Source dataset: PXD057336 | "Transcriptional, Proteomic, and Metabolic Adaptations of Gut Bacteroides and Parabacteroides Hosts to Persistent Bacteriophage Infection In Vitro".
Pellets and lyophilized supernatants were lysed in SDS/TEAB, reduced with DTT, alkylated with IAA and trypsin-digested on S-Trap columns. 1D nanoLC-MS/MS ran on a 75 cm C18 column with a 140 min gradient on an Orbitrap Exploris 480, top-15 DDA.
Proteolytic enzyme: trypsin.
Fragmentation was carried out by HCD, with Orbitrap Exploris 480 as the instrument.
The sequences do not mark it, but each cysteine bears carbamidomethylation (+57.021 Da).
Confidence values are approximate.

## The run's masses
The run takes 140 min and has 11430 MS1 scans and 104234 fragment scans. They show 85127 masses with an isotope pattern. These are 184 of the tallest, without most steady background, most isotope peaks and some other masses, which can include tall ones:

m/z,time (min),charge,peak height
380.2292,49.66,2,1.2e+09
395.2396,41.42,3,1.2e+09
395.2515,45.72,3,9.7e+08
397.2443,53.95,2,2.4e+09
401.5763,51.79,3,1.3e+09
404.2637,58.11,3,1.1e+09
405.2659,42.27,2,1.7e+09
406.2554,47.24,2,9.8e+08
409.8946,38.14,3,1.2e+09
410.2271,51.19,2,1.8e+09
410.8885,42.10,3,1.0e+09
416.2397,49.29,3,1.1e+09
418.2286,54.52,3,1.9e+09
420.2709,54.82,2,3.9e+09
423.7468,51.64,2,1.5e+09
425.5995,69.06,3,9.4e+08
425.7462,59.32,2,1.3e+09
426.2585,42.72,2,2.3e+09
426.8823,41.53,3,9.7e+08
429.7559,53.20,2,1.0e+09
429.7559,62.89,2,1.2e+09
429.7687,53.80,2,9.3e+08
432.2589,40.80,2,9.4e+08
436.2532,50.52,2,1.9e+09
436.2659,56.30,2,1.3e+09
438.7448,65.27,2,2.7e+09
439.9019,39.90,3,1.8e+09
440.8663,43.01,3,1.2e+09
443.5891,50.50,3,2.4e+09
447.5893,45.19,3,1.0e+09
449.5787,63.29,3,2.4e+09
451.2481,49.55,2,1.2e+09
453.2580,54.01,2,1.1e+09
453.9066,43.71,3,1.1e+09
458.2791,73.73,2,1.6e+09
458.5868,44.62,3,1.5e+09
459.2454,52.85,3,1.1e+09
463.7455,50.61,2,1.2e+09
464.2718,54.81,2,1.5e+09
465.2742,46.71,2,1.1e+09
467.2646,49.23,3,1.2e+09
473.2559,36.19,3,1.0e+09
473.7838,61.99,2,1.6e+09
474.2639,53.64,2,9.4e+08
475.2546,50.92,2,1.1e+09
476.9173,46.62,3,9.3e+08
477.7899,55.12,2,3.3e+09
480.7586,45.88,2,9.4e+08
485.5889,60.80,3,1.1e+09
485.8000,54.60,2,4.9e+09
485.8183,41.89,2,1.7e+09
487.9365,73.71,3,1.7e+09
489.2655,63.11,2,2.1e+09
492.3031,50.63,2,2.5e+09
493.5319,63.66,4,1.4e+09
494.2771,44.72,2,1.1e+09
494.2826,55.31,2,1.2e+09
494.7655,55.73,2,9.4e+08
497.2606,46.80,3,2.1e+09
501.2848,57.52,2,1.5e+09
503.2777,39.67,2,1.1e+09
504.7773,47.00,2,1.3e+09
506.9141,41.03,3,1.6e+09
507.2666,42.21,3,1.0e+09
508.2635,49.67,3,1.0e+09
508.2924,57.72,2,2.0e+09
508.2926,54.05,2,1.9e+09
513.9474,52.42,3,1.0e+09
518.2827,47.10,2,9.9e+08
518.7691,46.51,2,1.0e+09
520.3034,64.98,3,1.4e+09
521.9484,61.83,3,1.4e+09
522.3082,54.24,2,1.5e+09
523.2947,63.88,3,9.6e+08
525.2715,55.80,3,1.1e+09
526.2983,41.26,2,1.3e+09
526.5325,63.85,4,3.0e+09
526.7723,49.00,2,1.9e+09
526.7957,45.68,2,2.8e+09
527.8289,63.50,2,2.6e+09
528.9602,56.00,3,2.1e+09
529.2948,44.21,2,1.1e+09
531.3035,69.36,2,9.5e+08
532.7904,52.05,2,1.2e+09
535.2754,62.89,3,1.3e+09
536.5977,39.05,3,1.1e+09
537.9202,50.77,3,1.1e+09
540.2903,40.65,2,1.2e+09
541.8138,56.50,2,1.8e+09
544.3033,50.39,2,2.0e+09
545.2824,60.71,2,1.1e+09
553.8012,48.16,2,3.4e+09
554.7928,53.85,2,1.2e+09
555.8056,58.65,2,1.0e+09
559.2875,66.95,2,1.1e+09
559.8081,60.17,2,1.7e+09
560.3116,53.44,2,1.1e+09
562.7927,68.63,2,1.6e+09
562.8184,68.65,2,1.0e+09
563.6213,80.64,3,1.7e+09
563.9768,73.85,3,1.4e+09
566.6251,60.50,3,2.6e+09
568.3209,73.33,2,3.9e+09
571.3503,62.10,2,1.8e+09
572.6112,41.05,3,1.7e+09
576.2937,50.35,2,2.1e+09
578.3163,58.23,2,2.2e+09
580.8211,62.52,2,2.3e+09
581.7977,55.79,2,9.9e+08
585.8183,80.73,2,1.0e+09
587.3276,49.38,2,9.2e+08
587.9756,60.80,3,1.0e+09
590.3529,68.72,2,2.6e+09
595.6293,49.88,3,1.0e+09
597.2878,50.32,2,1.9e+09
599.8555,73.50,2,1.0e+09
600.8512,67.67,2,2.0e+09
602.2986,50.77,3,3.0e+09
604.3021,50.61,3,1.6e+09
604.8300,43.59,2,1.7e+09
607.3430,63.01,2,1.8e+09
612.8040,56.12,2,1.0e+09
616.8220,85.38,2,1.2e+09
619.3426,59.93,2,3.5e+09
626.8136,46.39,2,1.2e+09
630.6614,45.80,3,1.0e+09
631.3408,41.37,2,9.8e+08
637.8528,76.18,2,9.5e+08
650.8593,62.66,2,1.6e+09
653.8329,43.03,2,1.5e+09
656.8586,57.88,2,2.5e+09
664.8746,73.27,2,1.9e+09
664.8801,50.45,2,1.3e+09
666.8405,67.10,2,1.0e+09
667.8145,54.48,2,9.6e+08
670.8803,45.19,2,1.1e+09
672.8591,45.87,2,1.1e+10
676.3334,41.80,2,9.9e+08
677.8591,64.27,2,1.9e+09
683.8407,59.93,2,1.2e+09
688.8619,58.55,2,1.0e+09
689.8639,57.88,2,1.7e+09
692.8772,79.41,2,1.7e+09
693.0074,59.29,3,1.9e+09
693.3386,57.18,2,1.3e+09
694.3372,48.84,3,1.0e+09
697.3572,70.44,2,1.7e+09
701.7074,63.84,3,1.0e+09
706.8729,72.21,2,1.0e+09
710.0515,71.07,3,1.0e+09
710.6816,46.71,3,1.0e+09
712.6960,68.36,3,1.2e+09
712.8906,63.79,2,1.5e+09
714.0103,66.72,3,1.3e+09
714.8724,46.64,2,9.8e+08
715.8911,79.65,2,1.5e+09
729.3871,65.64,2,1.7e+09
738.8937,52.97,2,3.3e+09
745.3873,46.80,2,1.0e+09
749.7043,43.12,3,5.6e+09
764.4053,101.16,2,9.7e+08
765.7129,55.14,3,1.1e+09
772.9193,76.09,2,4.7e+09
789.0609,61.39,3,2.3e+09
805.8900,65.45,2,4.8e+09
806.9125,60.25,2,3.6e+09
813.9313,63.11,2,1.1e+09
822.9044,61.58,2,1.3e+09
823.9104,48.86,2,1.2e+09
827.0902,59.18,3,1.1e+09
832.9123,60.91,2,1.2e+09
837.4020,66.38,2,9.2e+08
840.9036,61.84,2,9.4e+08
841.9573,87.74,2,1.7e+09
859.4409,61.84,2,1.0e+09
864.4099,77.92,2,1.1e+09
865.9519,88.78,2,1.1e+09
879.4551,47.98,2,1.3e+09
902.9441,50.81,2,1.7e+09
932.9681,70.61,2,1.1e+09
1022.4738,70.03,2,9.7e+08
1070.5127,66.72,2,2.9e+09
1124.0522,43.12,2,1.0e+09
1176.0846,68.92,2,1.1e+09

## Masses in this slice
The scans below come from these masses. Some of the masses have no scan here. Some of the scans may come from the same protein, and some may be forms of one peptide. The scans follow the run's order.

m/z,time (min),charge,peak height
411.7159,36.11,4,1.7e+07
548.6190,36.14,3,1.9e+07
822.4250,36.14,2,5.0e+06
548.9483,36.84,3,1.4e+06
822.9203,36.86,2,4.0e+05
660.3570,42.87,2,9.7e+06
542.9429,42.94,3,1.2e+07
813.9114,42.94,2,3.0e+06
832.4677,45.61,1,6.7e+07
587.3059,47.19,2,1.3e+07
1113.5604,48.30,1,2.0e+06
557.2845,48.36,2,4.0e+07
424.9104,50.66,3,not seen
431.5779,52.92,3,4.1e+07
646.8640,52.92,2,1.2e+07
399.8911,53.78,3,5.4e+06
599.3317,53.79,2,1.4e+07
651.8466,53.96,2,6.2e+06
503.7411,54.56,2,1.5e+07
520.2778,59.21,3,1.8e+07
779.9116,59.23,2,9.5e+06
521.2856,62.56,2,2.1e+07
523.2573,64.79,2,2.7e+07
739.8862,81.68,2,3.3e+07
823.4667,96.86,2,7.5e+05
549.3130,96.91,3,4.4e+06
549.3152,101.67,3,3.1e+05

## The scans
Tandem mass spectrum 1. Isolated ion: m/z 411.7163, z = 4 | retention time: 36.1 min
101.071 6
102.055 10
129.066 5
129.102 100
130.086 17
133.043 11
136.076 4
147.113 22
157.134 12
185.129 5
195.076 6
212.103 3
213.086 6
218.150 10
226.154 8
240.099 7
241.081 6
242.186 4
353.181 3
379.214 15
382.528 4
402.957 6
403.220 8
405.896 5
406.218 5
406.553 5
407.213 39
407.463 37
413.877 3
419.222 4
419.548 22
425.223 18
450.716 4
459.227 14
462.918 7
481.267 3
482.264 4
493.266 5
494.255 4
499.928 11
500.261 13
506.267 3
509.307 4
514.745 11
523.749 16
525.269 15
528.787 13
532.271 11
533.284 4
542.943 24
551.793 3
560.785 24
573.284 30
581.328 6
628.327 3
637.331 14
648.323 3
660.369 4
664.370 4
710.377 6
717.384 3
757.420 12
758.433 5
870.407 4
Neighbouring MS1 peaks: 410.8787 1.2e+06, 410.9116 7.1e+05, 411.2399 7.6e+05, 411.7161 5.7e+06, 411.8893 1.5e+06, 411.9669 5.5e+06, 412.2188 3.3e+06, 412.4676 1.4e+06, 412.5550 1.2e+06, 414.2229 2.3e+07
Candidates: {"QEIKVECPKEANAK": 0.99}
Protein: Methylmalonyl-CoA mutase small subunit (mutA, A0A3E4I5M0, Bacteroides intestinalis)
What each peak is: y1 = 147.113, y2 = 218.150, y5 = 532.271, y6 = 660.369, y7 = 757.420, y7++ = 379.214, y8++ = 459.227, y9++ = 523.749, y10++ = 573.284, y10+++ = 382.528, y11++ = 637.331, y11+++ = 425.223, y12+++ = 462.918, y1-H2O = 129.102, y1-NH3 = 130.086, y8-NH3++ = 450.716, y9-H2O++ = 514.745, y11-H2O++ = 628.327, b2-H2O = 240.099, b2-NH3 = 241.081, b3-H2O = 353.181, b4-NH3 = 482.264, b5-NH3 = 581.328, b6-NH3 = 710.377, b7-NH3 = 870.407, b11-NH3++ = 648.323, a1 = 101.071, precursor-H2O++++ = 407.213, precursor-NH3++++ = 407.463, internal PK = 226.154, internal IK = 242.186, imm E = 102.055, imm C(cam) = 133.043

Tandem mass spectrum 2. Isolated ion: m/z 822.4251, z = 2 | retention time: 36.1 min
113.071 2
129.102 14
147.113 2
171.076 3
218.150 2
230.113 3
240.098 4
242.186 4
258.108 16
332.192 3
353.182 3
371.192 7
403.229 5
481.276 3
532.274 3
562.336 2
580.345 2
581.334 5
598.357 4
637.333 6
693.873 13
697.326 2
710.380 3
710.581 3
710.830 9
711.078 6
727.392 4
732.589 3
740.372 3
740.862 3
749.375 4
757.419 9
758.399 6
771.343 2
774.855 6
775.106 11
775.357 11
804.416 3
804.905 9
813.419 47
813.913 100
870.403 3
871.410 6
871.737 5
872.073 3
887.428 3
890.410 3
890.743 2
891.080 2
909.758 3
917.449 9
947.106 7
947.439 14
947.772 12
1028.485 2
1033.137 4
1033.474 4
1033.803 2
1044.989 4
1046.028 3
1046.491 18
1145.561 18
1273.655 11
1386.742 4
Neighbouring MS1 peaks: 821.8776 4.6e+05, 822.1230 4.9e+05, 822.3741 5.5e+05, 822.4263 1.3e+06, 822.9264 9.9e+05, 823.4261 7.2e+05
The same neutral mass as scan 1, at another charge and at about the same time. The peaks in common include scan 1's y1, y2, y5, y7 and y11++.
Candidates: {"QEIKVECPKEANAK": 0.99}
Protein: Methylmalonyl-CoA mutase small subunit (mutA, A0A3E4I5M0, Bacteroides intestinalis)
What each peak is: y1 = 147.113, y2 = 218.150, y3 = 332.192, y4 = 403.229, y5 = 532.274, y7 = 757.419, y8 = 917.449, y9 = 1046.491, y10 = 1145.561, y11 = 1273.655, y11++ = 637.333, y12 = 1386.742, y12++ = 693.873, y13++ = 758.399, b2 = 258.108, b3 = 371.192, b5 = 598.357, b6 = 727.392, b7 = 887.428, b13++ = 749.375, y1-H2O = 129.102, y9-H2O = 1028.485, b2-H2O = 240.098, b3-H2O = 353.182, b4-H2O = 481.276, b5-H2O = 580.345, b5-NH3 = 581.334, b7-NH3 = 870.403, b13-H2O++ = 740.372, b13-NH3++ = 740.862, a2 = 230.113, precursor-H2O++ = 813.419, precursor-NH3++ = 813.913, internal IK = 242.186

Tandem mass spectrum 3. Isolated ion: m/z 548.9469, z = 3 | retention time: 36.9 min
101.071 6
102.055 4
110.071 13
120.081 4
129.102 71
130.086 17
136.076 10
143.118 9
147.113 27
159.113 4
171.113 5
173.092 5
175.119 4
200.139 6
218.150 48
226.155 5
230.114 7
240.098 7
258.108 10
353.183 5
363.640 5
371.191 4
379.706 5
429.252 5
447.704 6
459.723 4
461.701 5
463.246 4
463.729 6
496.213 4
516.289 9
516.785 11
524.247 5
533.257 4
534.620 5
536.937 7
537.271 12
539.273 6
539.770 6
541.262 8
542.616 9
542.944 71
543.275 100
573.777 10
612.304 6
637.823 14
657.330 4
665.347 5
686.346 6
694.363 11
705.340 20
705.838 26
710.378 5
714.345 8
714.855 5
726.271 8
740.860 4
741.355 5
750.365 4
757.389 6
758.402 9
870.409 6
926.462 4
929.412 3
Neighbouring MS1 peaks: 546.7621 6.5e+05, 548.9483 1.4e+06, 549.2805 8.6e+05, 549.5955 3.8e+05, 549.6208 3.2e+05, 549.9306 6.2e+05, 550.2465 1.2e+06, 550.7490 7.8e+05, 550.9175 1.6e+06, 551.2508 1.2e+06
Relative to scan 1, the neutral mass is about 0.98 Da heavier. Recurring here: scan 1's y1 and y2. Shifted by that mass, divided by the ion's charge: scan 1's y5 to 533.257, y7 to 758.402, y7++ to 379.706, y8++ to 459.723, y9++ to 524.247.
Candidates: {"QEIKVECPKEAN(deam)AK": 0.98}
Protein: Methylmalonyl-CoA mutase small subunit (mutA, A0A3E4I5M0, Bacteroides intestinalis)
What each peak is: y1 = 147.113, y2 = 218.150, y5 = 533.257, y7 = 758.402, y7++ = 379.706, y8++ = 459.723, y9++ = 524.247, y10++ = 573.777, y11++ = 637.823, y12++ = 694.363, y12+++ = 463.246, b2 = 258.108, b3 = 371.191, b12++ = 714.345, y1-H2O = 129.102, y1-NH3 = 130.086, y2-H2O = 200.139, b2-H2O = 240.098, b3-H2O = 353.183, b6-NH3 = 710.378, b7-NH3 = 870.409, b10-H2O++ = 612.304, b12-H2O++ = 705.340, b12-NH3++ = 705.838, b13-H2O++ = 740.860, b13-NH3++ = 741.355, a1 = 101.071, a2 = 230.114, precursor-H2O+++ = 542.944, precursor-NH3+++ = 543.275, internal PK = 226.155, internal PKEAN(deam) = 541.262, imm E = 102.055

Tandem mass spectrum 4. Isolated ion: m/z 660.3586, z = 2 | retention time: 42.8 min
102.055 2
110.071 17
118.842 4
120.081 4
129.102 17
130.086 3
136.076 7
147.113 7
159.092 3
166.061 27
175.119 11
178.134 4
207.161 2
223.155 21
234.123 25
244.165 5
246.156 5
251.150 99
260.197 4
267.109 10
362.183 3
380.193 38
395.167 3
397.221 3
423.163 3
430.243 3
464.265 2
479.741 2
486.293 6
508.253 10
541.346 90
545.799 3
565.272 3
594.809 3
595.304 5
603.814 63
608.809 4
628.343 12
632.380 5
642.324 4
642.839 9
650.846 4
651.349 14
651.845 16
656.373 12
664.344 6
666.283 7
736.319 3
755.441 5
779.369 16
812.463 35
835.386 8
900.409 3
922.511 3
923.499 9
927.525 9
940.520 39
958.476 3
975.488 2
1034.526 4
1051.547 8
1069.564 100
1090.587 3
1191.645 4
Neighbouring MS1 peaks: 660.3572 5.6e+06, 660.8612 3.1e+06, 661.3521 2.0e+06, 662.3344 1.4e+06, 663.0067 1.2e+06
Candidates: {"LHEQGVDPVVAR": 0.99}
Protein: Acyl-CoA thioesterase YbgC (BILFYP9_03667, A0A6N2WSK4, Bacteroides intestinalis)
What each peak is: y1 = 175.119, y2 = 246.156, y5 = 541.346, y6 = 656.373, y7 = 755.441, y8 = 812.463, y9 = 940.520, y10 = 1069.564, y11++ = 603.814, b2 = 251.150, b3 = 380.193, b4 = 508.253, b5 = 565.272, b6 = 664.344, b7 = 779.369, b9 = 975.488, y9-H2O = 922.511, y9-NH3 = 923.499, y10-H2O = 1051.547, y11-H2O++ = 594.809, y11-NH3++ = 595.304, b3-H2O = 362.183, a2 = 223.155, precursor-H2O++ = 651.349, precursor-NH3++ = 651.845, internal HE = 267.109, internal HEQ = 395.167, imm E = 102.055, imm H = 110.071

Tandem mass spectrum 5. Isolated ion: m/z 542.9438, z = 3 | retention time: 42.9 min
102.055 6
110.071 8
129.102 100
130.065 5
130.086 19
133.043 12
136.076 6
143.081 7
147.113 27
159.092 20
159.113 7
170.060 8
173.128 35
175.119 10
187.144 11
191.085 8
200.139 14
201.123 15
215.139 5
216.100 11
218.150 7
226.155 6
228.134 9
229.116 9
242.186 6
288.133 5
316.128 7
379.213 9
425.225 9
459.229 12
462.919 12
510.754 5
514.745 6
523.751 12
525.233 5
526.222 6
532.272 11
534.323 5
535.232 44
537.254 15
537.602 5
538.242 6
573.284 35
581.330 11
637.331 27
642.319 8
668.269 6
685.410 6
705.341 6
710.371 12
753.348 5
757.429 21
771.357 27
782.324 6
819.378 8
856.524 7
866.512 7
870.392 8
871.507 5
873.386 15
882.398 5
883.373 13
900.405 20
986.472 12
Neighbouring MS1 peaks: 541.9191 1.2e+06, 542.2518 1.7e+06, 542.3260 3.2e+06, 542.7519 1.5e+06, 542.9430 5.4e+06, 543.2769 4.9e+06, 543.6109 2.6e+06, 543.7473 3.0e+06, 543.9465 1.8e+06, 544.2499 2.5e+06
Relative to scan 2, the neutral mass is about 17.03 Da lighter. Recurring here: scan 2's y1, y2, y5 and y11++. Shifted by that mass: that scan's b5 to 581.330, b6 to 710.371.
Candidates: {"(pyro)-QEIKVECPKEANAK": 0.99}
Protein: Methylmalonyl-CoA mutase small subunit (mutA, A0A3E4I5M0, Bacteroides intestinalis)
What each peak is: y1 = 147.113, y2 = 218.150, y5 = 532.272, y7++ = 379.213, y8++ = 459.229, y9++ = 523.751, y10++ = 573.284, y11++ = 637.331, y11+++ = 425.225, y12+++ = 462.919, b5 = 581.330, b6 = 710.371, b12++ = 705.341, y1-H2O = 129.102, y1-NH3 = 130.086, y2-H2O = 200.139, y2-NH3 = 201.123, y9-H2O++ = 514.745, imm E = 102.055, imm C(cam) = 133.043

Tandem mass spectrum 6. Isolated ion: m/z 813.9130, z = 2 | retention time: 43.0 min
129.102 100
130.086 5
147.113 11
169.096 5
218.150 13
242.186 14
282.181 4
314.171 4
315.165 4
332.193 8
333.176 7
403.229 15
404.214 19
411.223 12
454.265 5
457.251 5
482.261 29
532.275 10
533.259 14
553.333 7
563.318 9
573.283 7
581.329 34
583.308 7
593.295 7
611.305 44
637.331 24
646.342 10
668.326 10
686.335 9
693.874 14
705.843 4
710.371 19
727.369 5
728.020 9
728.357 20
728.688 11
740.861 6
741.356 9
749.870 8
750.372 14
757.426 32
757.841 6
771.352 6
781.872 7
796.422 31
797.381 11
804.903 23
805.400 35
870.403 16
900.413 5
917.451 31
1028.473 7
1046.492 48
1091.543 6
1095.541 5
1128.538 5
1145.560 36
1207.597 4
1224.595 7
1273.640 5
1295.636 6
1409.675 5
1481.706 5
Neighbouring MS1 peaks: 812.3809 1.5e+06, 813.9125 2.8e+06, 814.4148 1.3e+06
Same neutral mass as scan 5, at another charge and at about the same time. Recurring here: scan 5's b5, b6, y1, y2, y5, y10++ and y11++.
Candidates: {"(pyro)-QEIKVECPKEANAK": 0.99}
Protein: Methylmalonyl-CoA mutase small subunit (mutA, A0A3E4I5M0, Bacteroides intestinalis)
What each peak is: y1 = 147.113, y2 = 218.150, y3 = 332.193, y4 = 403.229, y5 = 532.275, y7 = 757.426, y8 = 917.451, y9 = 1046.492, y10 = 1145.560, y10++ = 573.283, y11++ = 637.331, y12++ = 693.874, b4 = 482.261, b5 = 581.329, b6 = 710.371, b7 = 870.403, b9 = 1095.541, b10 = 1224.595, b11 = 1295.636, b12 = 1409.675, b13++ = 740.861, y1-H2O = 129.102, y1-NH3 = 130.086, y3-NH3 = 315.165, y9-H2O = 1028.473, y10-NH3 = 1128.538, b5-H2O = 563.318, a4 = 454.265, a5 = 553.333, precursor-H2O++ = 804.903, precursor-NH3++ = 805.400, internal IK = 242.186, b13++ M+1 = 741.356

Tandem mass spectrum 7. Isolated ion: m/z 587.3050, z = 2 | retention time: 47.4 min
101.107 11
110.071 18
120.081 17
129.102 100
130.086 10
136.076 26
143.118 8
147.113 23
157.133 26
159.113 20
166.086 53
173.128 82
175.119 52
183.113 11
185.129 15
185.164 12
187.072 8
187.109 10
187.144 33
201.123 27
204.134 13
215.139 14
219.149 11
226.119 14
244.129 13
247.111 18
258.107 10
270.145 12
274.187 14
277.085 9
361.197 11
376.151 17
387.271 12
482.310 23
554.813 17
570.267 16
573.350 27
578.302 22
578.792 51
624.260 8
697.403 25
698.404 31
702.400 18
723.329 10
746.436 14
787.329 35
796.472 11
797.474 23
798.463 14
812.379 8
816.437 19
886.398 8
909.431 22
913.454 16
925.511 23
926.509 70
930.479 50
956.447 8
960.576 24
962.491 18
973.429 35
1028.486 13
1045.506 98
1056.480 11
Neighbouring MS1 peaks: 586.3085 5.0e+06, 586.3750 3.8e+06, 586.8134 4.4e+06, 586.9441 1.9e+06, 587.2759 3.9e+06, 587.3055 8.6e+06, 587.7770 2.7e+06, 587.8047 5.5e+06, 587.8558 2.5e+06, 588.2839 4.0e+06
Candidates: {"KDNNEWLVR": 0.99}
Protein: Methylmalonyl-CoA mutase small subunit (mutA, A0A3E4I5M0, Bacteroides intestinalis)
What each peak is: y1 = 175.119, y2 = 274.187, y3 = 387.271, y4 = 573.350, y5 = 702.400, y6 = 816.437, y7 = 930.479, y8 = 1045.506, b2 = 244.129, y7-NH3 = 913.454, y8-NH3 = 1028.486, b2-H2O = 226.119, a1 = 101.107, precursor-H2O++ = 578.302, precursor-NH3++ = 578.792
Likely co-fragmented peptide: VM(ox)EVSQPPIR/2 at m/z 586.31, with b2 = 247.111, b3 = 376.151, y4 = 482.310, y6 = 697.403, y7 = 796.472, y8 = 925.511

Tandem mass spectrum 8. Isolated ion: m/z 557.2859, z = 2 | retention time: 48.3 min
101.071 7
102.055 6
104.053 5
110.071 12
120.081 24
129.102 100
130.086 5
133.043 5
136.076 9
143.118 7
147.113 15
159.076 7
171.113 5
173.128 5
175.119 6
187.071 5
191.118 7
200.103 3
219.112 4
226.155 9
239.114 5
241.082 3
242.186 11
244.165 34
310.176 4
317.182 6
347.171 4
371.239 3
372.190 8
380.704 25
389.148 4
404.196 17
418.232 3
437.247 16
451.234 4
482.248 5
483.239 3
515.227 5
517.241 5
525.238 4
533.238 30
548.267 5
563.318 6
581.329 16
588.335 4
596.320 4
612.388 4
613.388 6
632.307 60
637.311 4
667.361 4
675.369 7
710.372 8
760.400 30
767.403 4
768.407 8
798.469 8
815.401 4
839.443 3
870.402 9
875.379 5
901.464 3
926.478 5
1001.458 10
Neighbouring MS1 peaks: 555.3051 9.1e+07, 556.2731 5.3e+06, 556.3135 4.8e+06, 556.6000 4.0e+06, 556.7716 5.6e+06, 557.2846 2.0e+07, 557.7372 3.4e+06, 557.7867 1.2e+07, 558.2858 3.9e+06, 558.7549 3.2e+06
Relative to scan 5, this peptide measures about 513.25 Da lighter. Recurring here: scan 5's b5, b6 and y1. Shifted by that mass, divided by the ion's charge: scan 5's y11++ to 380.704 (y6++ here).
Candidates: {"(pyro)-QEIKVECPK": 0.99}
Protein: Methylmalonyl-CoA mutase small subunit (mutA, A0A3E4I5M0, Bacteroides intestinalis)
What each peak is: y1 = 147.113, y2 = 244.165, y3 = 404.196, y4 = 533.238, y5 = 632.307, y6 = 760.400, y6++ = 380.704, y7++ = 437.247, b2 = 241.082, b5 = 581.329, b6 = 710.372, b7 = 870.402, y1-H2O = 129.102, y1-NH3 = 130.086, y2-H2O = 226.155, y4-H2O = 515.227, y6-NH3++ = 372.190, b5-H2O = 563.318, internal IK = 242.186, internal VEC = 389.148, internal KVEC = 517.241, imm Q = 101.071, imm E = 102.055, imm C(cam) = 133.043

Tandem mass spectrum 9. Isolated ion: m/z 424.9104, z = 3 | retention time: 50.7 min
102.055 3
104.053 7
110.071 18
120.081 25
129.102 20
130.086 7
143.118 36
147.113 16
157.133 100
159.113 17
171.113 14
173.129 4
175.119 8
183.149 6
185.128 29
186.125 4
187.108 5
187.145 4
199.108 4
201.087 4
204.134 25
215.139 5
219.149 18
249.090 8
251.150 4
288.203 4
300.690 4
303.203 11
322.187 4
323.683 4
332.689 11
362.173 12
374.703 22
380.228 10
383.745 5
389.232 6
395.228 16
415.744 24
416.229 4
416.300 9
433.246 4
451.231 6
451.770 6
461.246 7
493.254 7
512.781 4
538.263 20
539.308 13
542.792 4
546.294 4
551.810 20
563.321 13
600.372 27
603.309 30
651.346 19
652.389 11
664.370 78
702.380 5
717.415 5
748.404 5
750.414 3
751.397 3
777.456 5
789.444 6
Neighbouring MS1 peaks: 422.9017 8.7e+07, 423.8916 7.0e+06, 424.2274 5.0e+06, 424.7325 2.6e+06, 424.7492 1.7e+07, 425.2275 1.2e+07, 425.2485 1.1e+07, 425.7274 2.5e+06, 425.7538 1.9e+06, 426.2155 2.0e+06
Candidates: {"GLAEIHIHNLR": 0.98}
Protein: tRNA (guanine-N(1)-)-methyltransferase (trmD, A0A412PE61, Bacteroides intestinalis)
What each peak is: y1 = 175.119, y2 = 288.203, y4 = 539.308, y5 = 652.389, y6 = 789.444, y6++ = 395.228, y7++ = 451.770, y9++ = 551.810, b2 = 171.113, a2 = 143.118, imm E = 102.055, imm H = 110.071
Likely co-fragmented peptide: ALTM(ox)LVGK/2 at m/z 424.75, with y1 = 147.113, b2 = 185.128, y2 = 204.134, y3 = 303.203, b5 = 546.294, y5 = 563.321, y6 = 664.370, b7 = 702.380, y7 = 777.456

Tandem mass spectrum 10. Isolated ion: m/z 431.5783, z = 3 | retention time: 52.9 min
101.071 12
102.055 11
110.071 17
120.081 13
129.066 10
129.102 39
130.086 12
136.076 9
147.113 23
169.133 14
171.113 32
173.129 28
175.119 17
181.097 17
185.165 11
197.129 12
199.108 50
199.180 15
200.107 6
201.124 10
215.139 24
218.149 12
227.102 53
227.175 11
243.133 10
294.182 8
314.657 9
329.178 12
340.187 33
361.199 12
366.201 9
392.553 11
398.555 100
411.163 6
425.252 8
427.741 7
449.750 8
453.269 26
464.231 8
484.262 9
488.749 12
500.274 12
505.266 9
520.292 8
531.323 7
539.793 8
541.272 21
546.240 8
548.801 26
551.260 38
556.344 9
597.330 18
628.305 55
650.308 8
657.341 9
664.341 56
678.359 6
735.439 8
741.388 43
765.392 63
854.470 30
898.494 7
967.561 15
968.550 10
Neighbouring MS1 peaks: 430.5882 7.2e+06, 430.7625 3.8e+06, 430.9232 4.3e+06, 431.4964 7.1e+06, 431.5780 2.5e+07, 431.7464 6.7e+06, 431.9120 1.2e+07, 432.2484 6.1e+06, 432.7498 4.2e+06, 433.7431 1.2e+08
Candidates: {"VPEILLSGHEAK": 0.99}
Protein: tRNA (guanine-N(1)-)-methyltransferase (trmD, A0A412PE61, Bacteroides intestinalis)
What each peak is: y1 = 147.113, y2 = 218.149, y5 = 541.272, y6 = 628.305, y6++ = 314.657, y7 = 741.388, y8 = 854.470, y8++ = 427.741, y9 = 967.561, y10++ = 548.801, y11++ = 597.330, y11+++ = 398.555, b2 = 197.129, y1-H2O = 129.102, y1-NH3 = 130.086, y2-NH3 = 201.124, y3-H2O = 329.178, y10-H2O++ = 539.793, a2 = 169.133, internal PEI = 340.187, internal SGHE = 411.163, internal PEIL = 453.269, imm E = 102.055, imm H = 110.071

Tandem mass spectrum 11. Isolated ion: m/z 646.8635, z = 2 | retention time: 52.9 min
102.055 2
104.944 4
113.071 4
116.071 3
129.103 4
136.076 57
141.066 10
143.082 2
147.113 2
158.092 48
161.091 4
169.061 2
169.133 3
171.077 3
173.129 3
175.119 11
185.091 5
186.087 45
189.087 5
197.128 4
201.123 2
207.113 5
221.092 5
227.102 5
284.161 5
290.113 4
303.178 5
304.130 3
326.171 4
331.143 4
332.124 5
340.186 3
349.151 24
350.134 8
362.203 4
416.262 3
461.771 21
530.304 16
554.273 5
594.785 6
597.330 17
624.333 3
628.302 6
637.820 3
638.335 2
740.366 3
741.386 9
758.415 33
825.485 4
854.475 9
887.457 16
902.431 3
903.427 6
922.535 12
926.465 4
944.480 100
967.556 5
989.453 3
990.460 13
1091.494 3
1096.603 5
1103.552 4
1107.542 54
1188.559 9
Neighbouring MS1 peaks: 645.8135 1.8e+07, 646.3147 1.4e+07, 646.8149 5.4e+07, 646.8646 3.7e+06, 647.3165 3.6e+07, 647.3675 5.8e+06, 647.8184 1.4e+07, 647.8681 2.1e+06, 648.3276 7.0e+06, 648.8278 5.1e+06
The same neutral mass as scan 10, at another charge and at about the same time. The peaks in common include scan 10's b2, y1, y6, y7, y8, y9 and y11++.
Candidates: {"VPEILLSGHEAK": 0.90}
Protein: tRNA (guanine-N(1)-)-methyltransferase (trmD, A0A412PE61, Bacteroides intestinalis)
What each peak is: y1 = 147.113, y6 = 628.302, y7 = 741.386, y8 = 854.475, y9 = 967.556, y10 = 1096.603, y11++ = 597.330, b2 = 197.128, b3 = 326.171, y1-H2O = 129.103, y2-NH3 = 201.123, a2 = 169.133, imm E = 102.055
Likely co-fragmented peptide: NAYGEIDNLQR/2 at m/z 646.82, with y1 = 175.119, b2 = 186.087, y2 = 303.178, b3 = 349.151, y3 = 416.262, y4 = 530.304, y6 = 758.415, y7 = 887.457, y8 = 944.480, y9 = 1107.542

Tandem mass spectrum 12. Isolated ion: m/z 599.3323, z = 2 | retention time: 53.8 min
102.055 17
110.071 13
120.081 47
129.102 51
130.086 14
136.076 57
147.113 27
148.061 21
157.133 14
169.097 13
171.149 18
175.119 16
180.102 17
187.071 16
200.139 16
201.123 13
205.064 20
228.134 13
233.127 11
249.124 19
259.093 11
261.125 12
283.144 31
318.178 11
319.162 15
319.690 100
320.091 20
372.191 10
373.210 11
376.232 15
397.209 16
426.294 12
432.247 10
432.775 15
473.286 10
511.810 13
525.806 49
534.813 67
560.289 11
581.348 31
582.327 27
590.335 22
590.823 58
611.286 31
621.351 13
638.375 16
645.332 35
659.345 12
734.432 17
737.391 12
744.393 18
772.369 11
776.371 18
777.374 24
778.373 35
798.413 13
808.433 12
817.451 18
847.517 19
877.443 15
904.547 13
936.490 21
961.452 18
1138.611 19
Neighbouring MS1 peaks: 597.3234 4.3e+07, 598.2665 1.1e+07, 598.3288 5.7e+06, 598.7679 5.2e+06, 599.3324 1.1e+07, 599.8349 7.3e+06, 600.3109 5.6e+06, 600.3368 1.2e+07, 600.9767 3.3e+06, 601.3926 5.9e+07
Candidates: {"RLRPDLLGEE": 0.99}
Protein: tRNA (guanine-N(1)-)-methyltransferase (trmD, A0A412PE61, Bacteroides intestinalis)
What each peak is: y1 = 148.061, y5 = 560.289, y7 = 772.369, b3 = 426.294, b5 = 638.375, b5++ = 319.690, b6++ = 376.232, b7++ = 432.775, b9++ = 525.806, y2-H2O = 259.093, b5-NH3 = 621.351, b6-NH3 = 734.432, b7-NH3 = 847.517, b8-NH3 = 904.547, precursor-H2O++ = 590.335, precursor-NH3++ = 590.823, imm E = 102.055

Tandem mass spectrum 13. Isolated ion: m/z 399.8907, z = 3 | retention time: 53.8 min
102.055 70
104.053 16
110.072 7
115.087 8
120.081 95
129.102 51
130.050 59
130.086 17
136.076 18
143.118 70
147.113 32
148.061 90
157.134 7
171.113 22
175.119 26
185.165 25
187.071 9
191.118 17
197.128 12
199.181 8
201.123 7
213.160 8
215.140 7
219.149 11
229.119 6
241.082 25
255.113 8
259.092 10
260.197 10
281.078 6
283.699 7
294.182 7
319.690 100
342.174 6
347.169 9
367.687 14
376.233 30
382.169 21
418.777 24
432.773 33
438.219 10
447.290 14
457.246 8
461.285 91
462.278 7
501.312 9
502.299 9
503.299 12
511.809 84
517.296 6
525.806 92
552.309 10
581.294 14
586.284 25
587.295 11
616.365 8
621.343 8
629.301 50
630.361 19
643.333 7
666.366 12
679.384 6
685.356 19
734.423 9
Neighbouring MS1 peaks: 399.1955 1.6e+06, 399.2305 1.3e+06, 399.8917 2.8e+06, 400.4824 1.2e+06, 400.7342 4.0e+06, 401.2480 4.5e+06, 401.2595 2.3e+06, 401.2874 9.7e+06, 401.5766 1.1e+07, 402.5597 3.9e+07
The same neutral mass as scan 12, at another charge and at about the same time. Shared peaks include that scan's b5++, b6++, b7++, b9++ and y1.
Candidates: {"RLRPDLLGEE": 0.99}
Protein: tRNA (guanine-N(1)-)-methyltransferase (trmD, A0A412PE61, Bacteroides intestinalis)
What each peak is: y1 = 148.061, b5++ = 319.690, b6++ = 376.233, b7++ = 432.773, b8++ = 461.285, b9++ = 525.806, y1-H2O = 130.050, y2-H2O = 259.092, b5-NH3 = 621.343, b6-NH3 = 734.423, b9-NH3++ = 517.296, imm E = 102.055

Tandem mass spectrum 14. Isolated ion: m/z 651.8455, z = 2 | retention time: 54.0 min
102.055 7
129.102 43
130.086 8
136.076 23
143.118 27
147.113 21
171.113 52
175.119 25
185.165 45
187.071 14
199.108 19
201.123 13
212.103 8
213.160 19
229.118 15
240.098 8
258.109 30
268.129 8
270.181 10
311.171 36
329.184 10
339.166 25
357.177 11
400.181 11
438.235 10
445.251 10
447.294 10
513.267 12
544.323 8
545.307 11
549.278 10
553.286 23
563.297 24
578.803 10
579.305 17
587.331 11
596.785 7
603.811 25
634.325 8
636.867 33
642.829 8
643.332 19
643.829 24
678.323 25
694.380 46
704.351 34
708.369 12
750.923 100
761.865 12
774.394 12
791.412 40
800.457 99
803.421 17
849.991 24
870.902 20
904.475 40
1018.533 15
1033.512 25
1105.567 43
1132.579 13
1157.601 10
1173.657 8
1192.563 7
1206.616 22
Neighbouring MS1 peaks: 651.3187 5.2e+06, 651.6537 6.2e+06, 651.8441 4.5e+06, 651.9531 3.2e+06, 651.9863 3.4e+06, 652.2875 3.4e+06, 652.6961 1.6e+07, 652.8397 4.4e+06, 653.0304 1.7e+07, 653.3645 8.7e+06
Candidates: {"AVVETVCVVNGR": 0.99}
Protein: Acyl-CoA thioesterase YbgC (BILFYP9_03667, A0A6N2WSK4, Bacteroides intestinalis)
What each peak is: y1 = 175.119, y4 = 445.251, y5 = 544.323, y6 = 704.351, y7 = 803.421, y8 = 904.475, y9 = 1033.512, y10 = 1132.579, b2 = 171.113, b3 = 270.181, a2 = 143.118, precursor-NH3++ = 643.332, imm E = 102.055, precursor-NH3++ M+1 = 643.829
Likely co-fragmented peptide: EGAVVIDVGTTRVPDATKK/3 at m/z 652.70, with y1 = 147.113, b2 = 187.071, b3 = 258.109, b4 = 357.177, y4 = 447.294, y11 = 1173.657

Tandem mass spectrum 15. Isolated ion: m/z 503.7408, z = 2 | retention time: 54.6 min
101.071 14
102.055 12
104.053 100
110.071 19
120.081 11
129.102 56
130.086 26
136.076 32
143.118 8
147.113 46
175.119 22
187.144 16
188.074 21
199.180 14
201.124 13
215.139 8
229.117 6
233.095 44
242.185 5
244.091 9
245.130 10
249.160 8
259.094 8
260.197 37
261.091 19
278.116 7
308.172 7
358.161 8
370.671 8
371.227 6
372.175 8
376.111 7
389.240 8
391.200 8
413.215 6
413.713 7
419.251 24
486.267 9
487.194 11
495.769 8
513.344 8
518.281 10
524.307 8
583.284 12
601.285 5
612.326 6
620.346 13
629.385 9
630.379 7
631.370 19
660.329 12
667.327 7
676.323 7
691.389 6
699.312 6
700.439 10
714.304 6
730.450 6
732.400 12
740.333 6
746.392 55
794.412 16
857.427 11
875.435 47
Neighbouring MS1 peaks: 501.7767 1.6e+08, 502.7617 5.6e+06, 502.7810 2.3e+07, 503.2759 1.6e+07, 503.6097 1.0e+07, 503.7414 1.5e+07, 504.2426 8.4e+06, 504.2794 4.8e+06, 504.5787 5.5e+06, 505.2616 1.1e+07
Candidates: {"MEDLEELK": 0.99}
Protein: Methylmalonyl-CoA mutase small subunit (mutA, A0A3E4I5M0, Bacteroides intestinalis)
What each peak is: y1 = 147.113, y2 = 260.197, y3 = 389.240, y4 = 518.281, y5 = 631.370, y6 = 746.392, y7 = 875.435, b2 = 261.091, y1-H2O = 129.102, y1-NH3 = 130.086, y2-H2O = 242.185, y3-H2O = 371.227, y7-H2O = 857.427, a2 = 233.095, internal DL-CO = 201.124, internal DL = 229.117, internal EE = 259.094, internal EDL = 358.161, internal LEE = 372.175, imm E = 102.055, imm M = 104.053

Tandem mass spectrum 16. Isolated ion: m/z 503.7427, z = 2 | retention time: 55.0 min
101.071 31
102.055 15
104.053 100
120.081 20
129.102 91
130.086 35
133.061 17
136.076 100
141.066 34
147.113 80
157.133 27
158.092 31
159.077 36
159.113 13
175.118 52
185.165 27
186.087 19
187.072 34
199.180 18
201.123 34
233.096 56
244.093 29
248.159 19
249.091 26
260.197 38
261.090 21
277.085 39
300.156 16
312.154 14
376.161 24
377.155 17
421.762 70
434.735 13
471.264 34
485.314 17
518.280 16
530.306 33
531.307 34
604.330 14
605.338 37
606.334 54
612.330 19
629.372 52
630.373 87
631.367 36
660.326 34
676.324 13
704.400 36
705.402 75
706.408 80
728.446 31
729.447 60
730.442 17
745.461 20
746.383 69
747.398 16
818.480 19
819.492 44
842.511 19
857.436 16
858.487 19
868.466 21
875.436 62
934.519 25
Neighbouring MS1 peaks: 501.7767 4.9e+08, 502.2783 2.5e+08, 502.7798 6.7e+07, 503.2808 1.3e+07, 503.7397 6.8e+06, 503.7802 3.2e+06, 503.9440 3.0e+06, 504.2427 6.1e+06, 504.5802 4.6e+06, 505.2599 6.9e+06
The same precursor as scan 15 and at about the same time. The peaks in common include scan 15's b2, y1, y2, y4, y5 and y7.
Candidates: {"MEDLEELK": 0.99}
Protein: Methylmalonyl-CoA mutase small subunit (mutA, A0A3E4I5M0, Bacteroides intestinalis)
What each peak is: y1 = 147.113, y2 = 260.197, y4 = 518.280, y5 = 631.367, y7 = 875.436, b2 = 261.090, y1-H2O = 129.102, y1-NH3 = 130.086, a2 = 233.096, imm E = 102.055, imm M = 104.053

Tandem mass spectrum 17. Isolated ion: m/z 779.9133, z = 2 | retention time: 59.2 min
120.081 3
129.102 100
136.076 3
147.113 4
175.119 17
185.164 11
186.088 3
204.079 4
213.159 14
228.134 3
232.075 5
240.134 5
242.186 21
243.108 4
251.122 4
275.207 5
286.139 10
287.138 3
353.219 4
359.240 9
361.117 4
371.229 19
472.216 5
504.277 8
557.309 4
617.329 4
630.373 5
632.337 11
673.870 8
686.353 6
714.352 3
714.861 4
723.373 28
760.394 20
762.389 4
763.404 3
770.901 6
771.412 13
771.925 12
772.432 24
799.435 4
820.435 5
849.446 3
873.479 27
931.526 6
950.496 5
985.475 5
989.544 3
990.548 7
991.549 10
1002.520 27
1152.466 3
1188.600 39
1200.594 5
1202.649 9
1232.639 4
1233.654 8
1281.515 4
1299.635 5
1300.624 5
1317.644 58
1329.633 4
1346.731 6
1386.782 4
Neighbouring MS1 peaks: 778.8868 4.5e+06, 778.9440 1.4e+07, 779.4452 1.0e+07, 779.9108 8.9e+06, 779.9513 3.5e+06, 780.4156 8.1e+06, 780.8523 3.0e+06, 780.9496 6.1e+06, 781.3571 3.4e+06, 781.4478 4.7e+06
Candidates: {"IKEWELQQSLER": 0.99}
Protein: tRNA (guanine-N(1)-)-methyltransferase (trmD, A0A412PE61, Bacteroides intestinalis)
What each peak is: y1 = 175.119, y4 = 504.277, y5 = 632.337, y6 = 760.394, y7 = 873.479, y8 = 1002.520, y9 = 1188.600, y10 = 1317.644, y11++ = 723.373, b2 = 242.186, b3 = 371.229, b4 = 557.309, b5 = 686.353, b6 = 799.435, y2-NH3 = 287.138, y10-H2O = 1299.635, y10-NH3 = 1300.624, y11-NH3++ = 714.861, b3-H2O = 353.219
Likely co-fragmented peptide: CAESYTGQFLQEK/2 at m/z 780.85, with y1 = 147.113, b2 = 232.075, b3 = 361.117, y7 = 849.446, y8 = 950.496, y10 = 1200.594, y11 = 1329.633

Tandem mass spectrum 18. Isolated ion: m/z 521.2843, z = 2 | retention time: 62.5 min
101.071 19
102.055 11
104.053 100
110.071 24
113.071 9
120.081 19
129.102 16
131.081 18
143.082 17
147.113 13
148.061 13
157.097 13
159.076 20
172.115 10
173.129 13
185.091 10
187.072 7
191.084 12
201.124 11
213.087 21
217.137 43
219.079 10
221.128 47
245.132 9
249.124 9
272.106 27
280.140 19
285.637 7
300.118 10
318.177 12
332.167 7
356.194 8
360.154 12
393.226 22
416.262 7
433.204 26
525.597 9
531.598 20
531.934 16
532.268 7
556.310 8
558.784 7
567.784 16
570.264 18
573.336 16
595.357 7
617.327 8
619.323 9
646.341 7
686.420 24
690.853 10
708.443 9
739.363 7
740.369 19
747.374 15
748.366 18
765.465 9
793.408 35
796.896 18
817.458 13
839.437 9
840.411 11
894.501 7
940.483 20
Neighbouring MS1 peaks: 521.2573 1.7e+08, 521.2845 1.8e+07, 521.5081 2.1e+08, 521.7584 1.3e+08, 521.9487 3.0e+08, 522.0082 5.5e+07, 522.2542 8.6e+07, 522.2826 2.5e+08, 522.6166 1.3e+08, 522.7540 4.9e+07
Candidates: {"LRPDLLGEE": 0.90}
Protein: tRNA (guanine-N(1)-)-methyltransferase (trmD, A0A412PE61, Bacteroides intestinalis)
What each peak is: y1 = 148.061, b5 = 595.357, b6 = 708.443, b7 = 765.465, b8 = 894.501, imm E = 102.055
Likely co-fragmented peptide: AAHLPEQMIQNIAK/3 at m/z 521.95, with b2 = 143.082, y1 = 147.113, b3 = 280.140, b4 = 393.226, y5 = 573.336, b6 = 619.323, y6 = 686.420, y7 = 817.458

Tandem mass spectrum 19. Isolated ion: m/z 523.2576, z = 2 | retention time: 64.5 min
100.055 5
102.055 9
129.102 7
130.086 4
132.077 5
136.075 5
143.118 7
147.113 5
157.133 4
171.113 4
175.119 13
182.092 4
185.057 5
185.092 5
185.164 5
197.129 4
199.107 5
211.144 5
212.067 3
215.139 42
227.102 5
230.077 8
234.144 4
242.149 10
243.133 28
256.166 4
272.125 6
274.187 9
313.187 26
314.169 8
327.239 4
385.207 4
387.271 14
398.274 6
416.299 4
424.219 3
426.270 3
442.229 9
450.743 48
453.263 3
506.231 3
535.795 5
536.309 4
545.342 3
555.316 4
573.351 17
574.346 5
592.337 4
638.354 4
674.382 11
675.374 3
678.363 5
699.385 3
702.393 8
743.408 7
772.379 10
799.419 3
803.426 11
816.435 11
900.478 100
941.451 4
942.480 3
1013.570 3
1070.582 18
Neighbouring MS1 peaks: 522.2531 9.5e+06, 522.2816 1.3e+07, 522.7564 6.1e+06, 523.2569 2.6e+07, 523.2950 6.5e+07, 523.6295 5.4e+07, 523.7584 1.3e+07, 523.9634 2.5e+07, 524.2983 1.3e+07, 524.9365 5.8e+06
Relative to scan 7, the neutral mass is about 128.09 Da lighter. Shared peaks include scan 7's y1, y2, y3, y4, y5 and y6.
Candidates: {"DNNEWLVR": 0.90}
Protein: Methylmalonyl-CoA mutase small subunit (mutA, A0A3E4I5M0, Bacteroides intestinalis)
What each peak is: y1 = 175.119, y2 = 274.187, y3 = 387.271, y4 = 573.351, y5 = 702.393, y6 = 816.435, b2 = 230.077, b2-H2O = 212.067, imm E = 102.055
Likely co-fragmented peptide: LEAAIGIPEEELRK/3 at m/z 523.29, with y1 = 147.113, b2 = 243.133, b3 = 314.169, b4 = 385.207, y3 = 416.299, y4 = 545.342, b6 = 555.316, y5 = 674.382, y6 = 803.426, y7 = 900.478, y9 = 1070.582

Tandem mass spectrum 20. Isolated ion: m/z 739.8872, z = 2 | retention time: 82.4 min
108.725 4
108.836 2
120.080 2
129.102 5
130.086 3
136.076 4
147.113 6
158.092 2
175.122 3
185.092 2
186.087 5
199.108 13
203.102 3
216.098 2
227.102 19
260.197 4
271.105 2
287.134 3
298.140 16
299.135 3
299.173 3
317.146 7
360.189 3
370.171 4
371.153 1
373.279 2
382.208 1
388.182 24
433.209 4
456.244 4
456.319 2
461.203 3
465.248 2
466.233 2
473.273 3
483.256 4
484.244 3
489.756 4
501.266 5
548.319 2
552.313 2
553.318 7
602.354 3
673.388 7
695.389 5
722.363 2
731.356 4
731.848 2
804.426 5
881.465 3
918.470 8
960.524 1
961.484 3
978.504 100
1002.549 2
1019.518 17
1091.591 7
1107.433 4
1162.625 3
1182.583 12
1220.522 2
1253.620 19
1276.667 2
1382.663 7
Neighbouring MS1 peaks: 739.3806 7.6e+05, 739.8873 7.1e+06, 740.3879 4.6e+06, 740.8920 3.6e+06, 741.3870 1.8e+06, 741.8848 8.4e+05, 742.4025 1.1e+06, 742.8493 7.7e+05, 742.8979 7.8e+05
Candidates: {"TTNALPGEFPYLR": 0.99}
Protein: Methylmalonyl-CoA mutase small subunit (mutA, A0A3E4I5M0, Bacteroides intestinalis)
What each peak is: y4 = 548.319, y5 = 695.389, y8 = 978.504, y8++ = 489.756, y9 = 1091.591, y10 = 1162.625, y11 = 1276.667, b2 = 203.102, b3 = 317.146, b4 = 388.182, b5 = 501.266, y1-NH3 = 158.092, y8-NH3 = 961.484, b2-H2O = 185.092, b3-H2O = 299.135, b4-H2O = 370.171, b4-NH3 = 371.153, b5-H2O = 483.256, b5-NH3 = 484.244, a4 = 360.189, a5 = 473.273, internal NA = 186.087, internal TN = 216.098, internal TNA = 287.134, internal NAL = 299.173, imm F = 120.080, imm Y = 136.076

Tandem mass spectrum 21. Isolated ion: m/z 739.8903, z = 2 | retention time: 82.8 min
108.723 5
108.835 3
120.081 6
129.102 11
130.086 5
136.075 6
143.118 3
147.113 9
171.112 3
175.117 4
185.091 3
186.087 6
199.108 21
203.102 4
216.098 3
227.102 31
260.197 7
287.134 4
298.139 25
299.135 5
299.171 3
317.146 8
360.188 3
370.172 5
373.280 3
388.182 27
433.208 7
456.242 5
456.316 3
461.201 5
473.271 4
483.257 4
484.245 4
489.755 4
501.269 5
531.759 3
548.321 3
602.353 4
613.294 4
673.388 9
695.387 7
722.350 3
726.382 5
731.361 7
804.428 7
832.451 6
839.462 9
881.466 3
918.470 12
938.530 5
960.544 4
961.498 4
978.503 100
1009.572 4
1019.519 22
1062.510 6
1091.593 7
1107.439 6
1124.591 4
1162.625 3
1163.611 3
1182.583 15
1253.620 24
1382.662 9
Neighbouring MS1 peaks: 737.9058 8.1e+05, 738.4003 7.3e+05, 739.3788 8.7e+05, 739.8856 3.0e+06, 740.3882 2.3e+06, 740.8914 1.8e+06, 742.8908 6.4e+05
Same precursor as scan 20 and at about the same time. The peaks in common include scan 20's b4, b5, y4, y5, y8, y8++, y9 and y10.
Candidates: {"TTNALPGEFPYLR": 0.90}
Protein: Methylmalonyl-CoA mutase small subunit (mutA, A0A3E4I5M0, Bacteroides intestinalis)
What each peak is: y1 = 175.117, y4 = 548.321, y5 = 695.387, y8 = 978.503, y8++ = 489.755, y9 = 1091.593, y10 = 1162.625, b2 = 203.102, b3 = 317.146, b4 = 388.182, b5 = 501.269, b2-H2O = 185.091, b3-H2O = 299.135, b4-H2O = 370.172, b5-H2O = 483.257, b5-NH3 = 484.245, a4 = 360.188, a5 = 473.271, internal TNA = 287.134, internal NAL = 299.171, imm F = 120.081, imm Y = 136.075

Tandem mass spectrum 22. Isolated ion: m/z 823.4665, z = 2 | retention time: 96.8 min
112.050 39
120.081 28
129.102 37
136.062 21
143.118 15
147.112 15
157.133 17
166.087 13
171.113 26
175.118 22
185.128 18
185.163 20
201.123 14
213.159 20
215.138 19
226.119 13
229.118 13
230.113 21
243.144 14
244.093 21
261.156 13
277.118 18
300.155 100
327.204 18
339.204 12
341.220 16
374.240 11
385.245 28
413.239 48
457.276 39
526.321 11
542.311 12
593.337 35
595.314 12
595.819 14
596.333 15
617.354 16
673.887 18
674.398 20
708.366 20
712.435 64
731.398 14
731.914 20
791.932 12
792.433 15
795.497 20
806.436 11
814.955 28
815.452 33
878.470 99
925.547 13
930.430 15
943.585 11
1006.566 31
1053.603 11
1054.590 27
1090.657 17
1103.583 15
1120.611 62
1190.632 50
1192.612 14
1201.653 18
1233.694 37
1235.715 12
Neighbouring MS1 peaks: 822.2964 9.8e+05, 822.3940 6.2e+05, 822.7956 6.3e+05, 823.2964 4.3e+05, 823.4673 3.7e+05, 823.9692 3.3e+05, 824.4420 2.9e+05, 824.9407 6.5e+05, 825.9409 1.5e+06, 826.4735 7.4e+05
Candidates: {"ALDILNKGIDSLAFR": 0.99}
Protein: Methylmalonyl-CoA mutase small subunit (mutA, A0A3E4I5M0, Bacteroides intestinalis)
What each peak is: y1 = 175.118, y5 = 593.337, y6 = 708.366, y8 = 878.470, y9 = 1006.566, y10 = 1120.611, y11 = 1233.694, y11++ = 617.354, y12++ = 673.887, y13++ = 731.398, b2 = 185.128, b3 = 300.155, b4 = 413.239, b5 = 526.321, b10 = 1053.603, y10-NH3 = 1103.583, a2 = 157.133, a4 = 385.245, precursor-NH3++ = 814.955, internal GI-CO = 143.118, internal GI = 171.113, internal SL = 201.123, internal LD = 229.118, internal NK = 243.144, internal ILN = 341.220, imm F = 120.081, precursor-NH3++ M+1 = 815.452

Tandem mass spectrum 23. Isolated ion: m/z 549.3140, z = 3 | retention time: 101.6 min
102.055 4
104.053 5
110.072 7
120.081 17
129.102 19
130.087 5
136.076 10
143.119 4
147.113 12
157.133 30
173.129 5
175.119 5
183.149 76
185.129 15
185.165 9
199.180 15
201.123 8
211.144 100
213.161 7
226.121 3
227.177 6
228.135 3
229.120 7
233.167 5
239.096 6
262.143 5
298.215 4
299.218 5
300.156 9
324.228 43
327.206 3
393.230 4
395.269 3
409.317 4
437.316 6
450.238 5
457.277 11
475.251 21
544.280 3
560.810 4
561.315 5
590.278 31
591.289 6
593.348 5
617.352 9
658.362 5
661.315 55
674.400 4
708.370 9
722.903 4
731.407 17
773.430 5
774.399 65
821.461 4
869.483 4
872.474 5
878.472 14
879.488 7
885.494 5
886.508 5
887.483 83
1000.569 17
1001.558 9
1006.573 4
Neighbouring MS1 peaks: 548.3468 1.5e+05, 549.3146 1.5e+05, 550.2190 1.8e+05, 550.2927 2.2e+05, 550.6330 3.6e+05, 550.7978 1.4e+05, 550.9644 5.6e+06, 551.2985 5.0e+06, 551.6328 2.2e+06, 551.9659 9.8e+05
The same neutral mass as scan 22, in a different charge state, but 5 min later. Recurring here: that scan's b3, y1, y5, y6, y8, y9, y11++ and y13++.
Candidates: {"ALDILNKGIDSLAFR": 0.99}
Protein: Methylmalonyl-CoA mutase small subunit (mutA, A0A3E4I5M0, Bacteroides intestinalis)
What each peak is: y1 = 175.119, y3 = 393.230, y5 = 593.348, y6 = 708.370, y7 = 821.461, y8 = 878.472, y9 = 1006.573, y10++ = 560.810, y11++ = 617.352, y13++ = 731.407, b2 = 185.129, b3 = 300.156, y13-NH3++ = 722.903, a2 = 157.133, imm F = 120.081, y10++ M+1 = 561.315

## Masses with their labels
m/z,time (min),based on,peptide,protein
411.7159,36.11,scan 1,QEIKVECPKEANAK,mutA
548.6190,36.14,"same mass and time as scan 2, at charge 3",QEIKVECPKEANAK,mutA
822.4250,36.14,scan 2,QEIKVECPKEANAK,mutA
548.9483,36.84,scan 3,QEIKVECPKEAN(deam)AK,mutA
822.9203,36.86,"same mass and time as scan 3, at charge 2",QEIKVECPKEAN(deam)AK,mutA
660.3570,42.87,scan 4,LHEQGVDPVVAR,Acyl-CoA thioesterase YbgC (A0A6N2WSK4)
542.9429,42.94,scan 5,(pyro)-QEIKVECPKEANAK,mutA
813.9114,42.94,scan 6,(pyro)-QEIKVECPKEANAK,mutA
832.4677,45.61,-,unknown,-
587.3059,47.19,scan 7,KDNNEWLVR,mutA
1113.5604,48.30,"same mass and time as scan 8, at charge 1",(pyro)-QEIKVECPK,mutA
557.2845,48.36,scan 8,(pyro)-QEIKVECPK,mutA
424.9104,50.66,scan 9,GLAEIHIHNLR,trmD
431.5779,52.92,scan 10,VPEILLSGHEAK,trmD
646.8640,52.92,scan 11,VPEILLSGHEAK,trmD
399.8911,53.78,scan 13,RLRPDLLGEE,trmD
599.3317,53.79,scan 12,RLRPDLLGEE,trmD
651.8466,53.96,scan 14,AVVETVCVVNGR,Acyl-CoA thioesterase YbgC (A0A6N2WSK4)
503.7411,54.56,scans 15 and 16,MEDLEELK,mutA
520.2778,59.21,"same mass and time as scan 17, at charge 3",IKEWELQQSLER,trmD
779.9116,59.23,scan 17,IKEWELQQSLER,trmD
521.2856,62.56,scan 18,LRPDLLGEE,trmD
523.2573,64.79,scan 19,DNNEWLVR,mutA
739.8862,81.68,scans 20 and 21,TTNALPGEFPYLR,mutA
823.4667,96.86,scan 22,ALDILNKGIDSLAFR,mutA
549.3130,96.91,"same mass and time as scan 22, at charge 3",ALDILNKGIDSLAFR,mutA
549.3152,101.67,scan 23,ALDILNKGIDSLAFR,mutA

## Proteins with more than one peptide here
- Scans 1, 2, 3, 5, 6, 7, 8, 15, 16, 19, 20, 21, 22 and 23: 7 peptides of Methylmalonyl-CoA mutase small subunit (mutA, A0A3E4I5M0, Bacteroides intestinalis). These scans cover residues 53-73 and 77-114 of its 619 residues.
- Scans 4 and 14: 2 peptides of Acyl-CoA thioesterase YbgC (BILFYP9_03667, A0A6N2WSK4, Bacteroides intestinalis). These scans cover residues 50-61 and 107-118 of its 137 residues.
- Scans 9, 10, 11, 12, 13, 17 and 18: 5 peptides of tRNA (guanine-N(1)-)-methyltransferase (trmD, A0A412PE61, Bacteroides intestinalis). These scans cover residues 29-39, 191-214 and 217-226 of its 226 residues.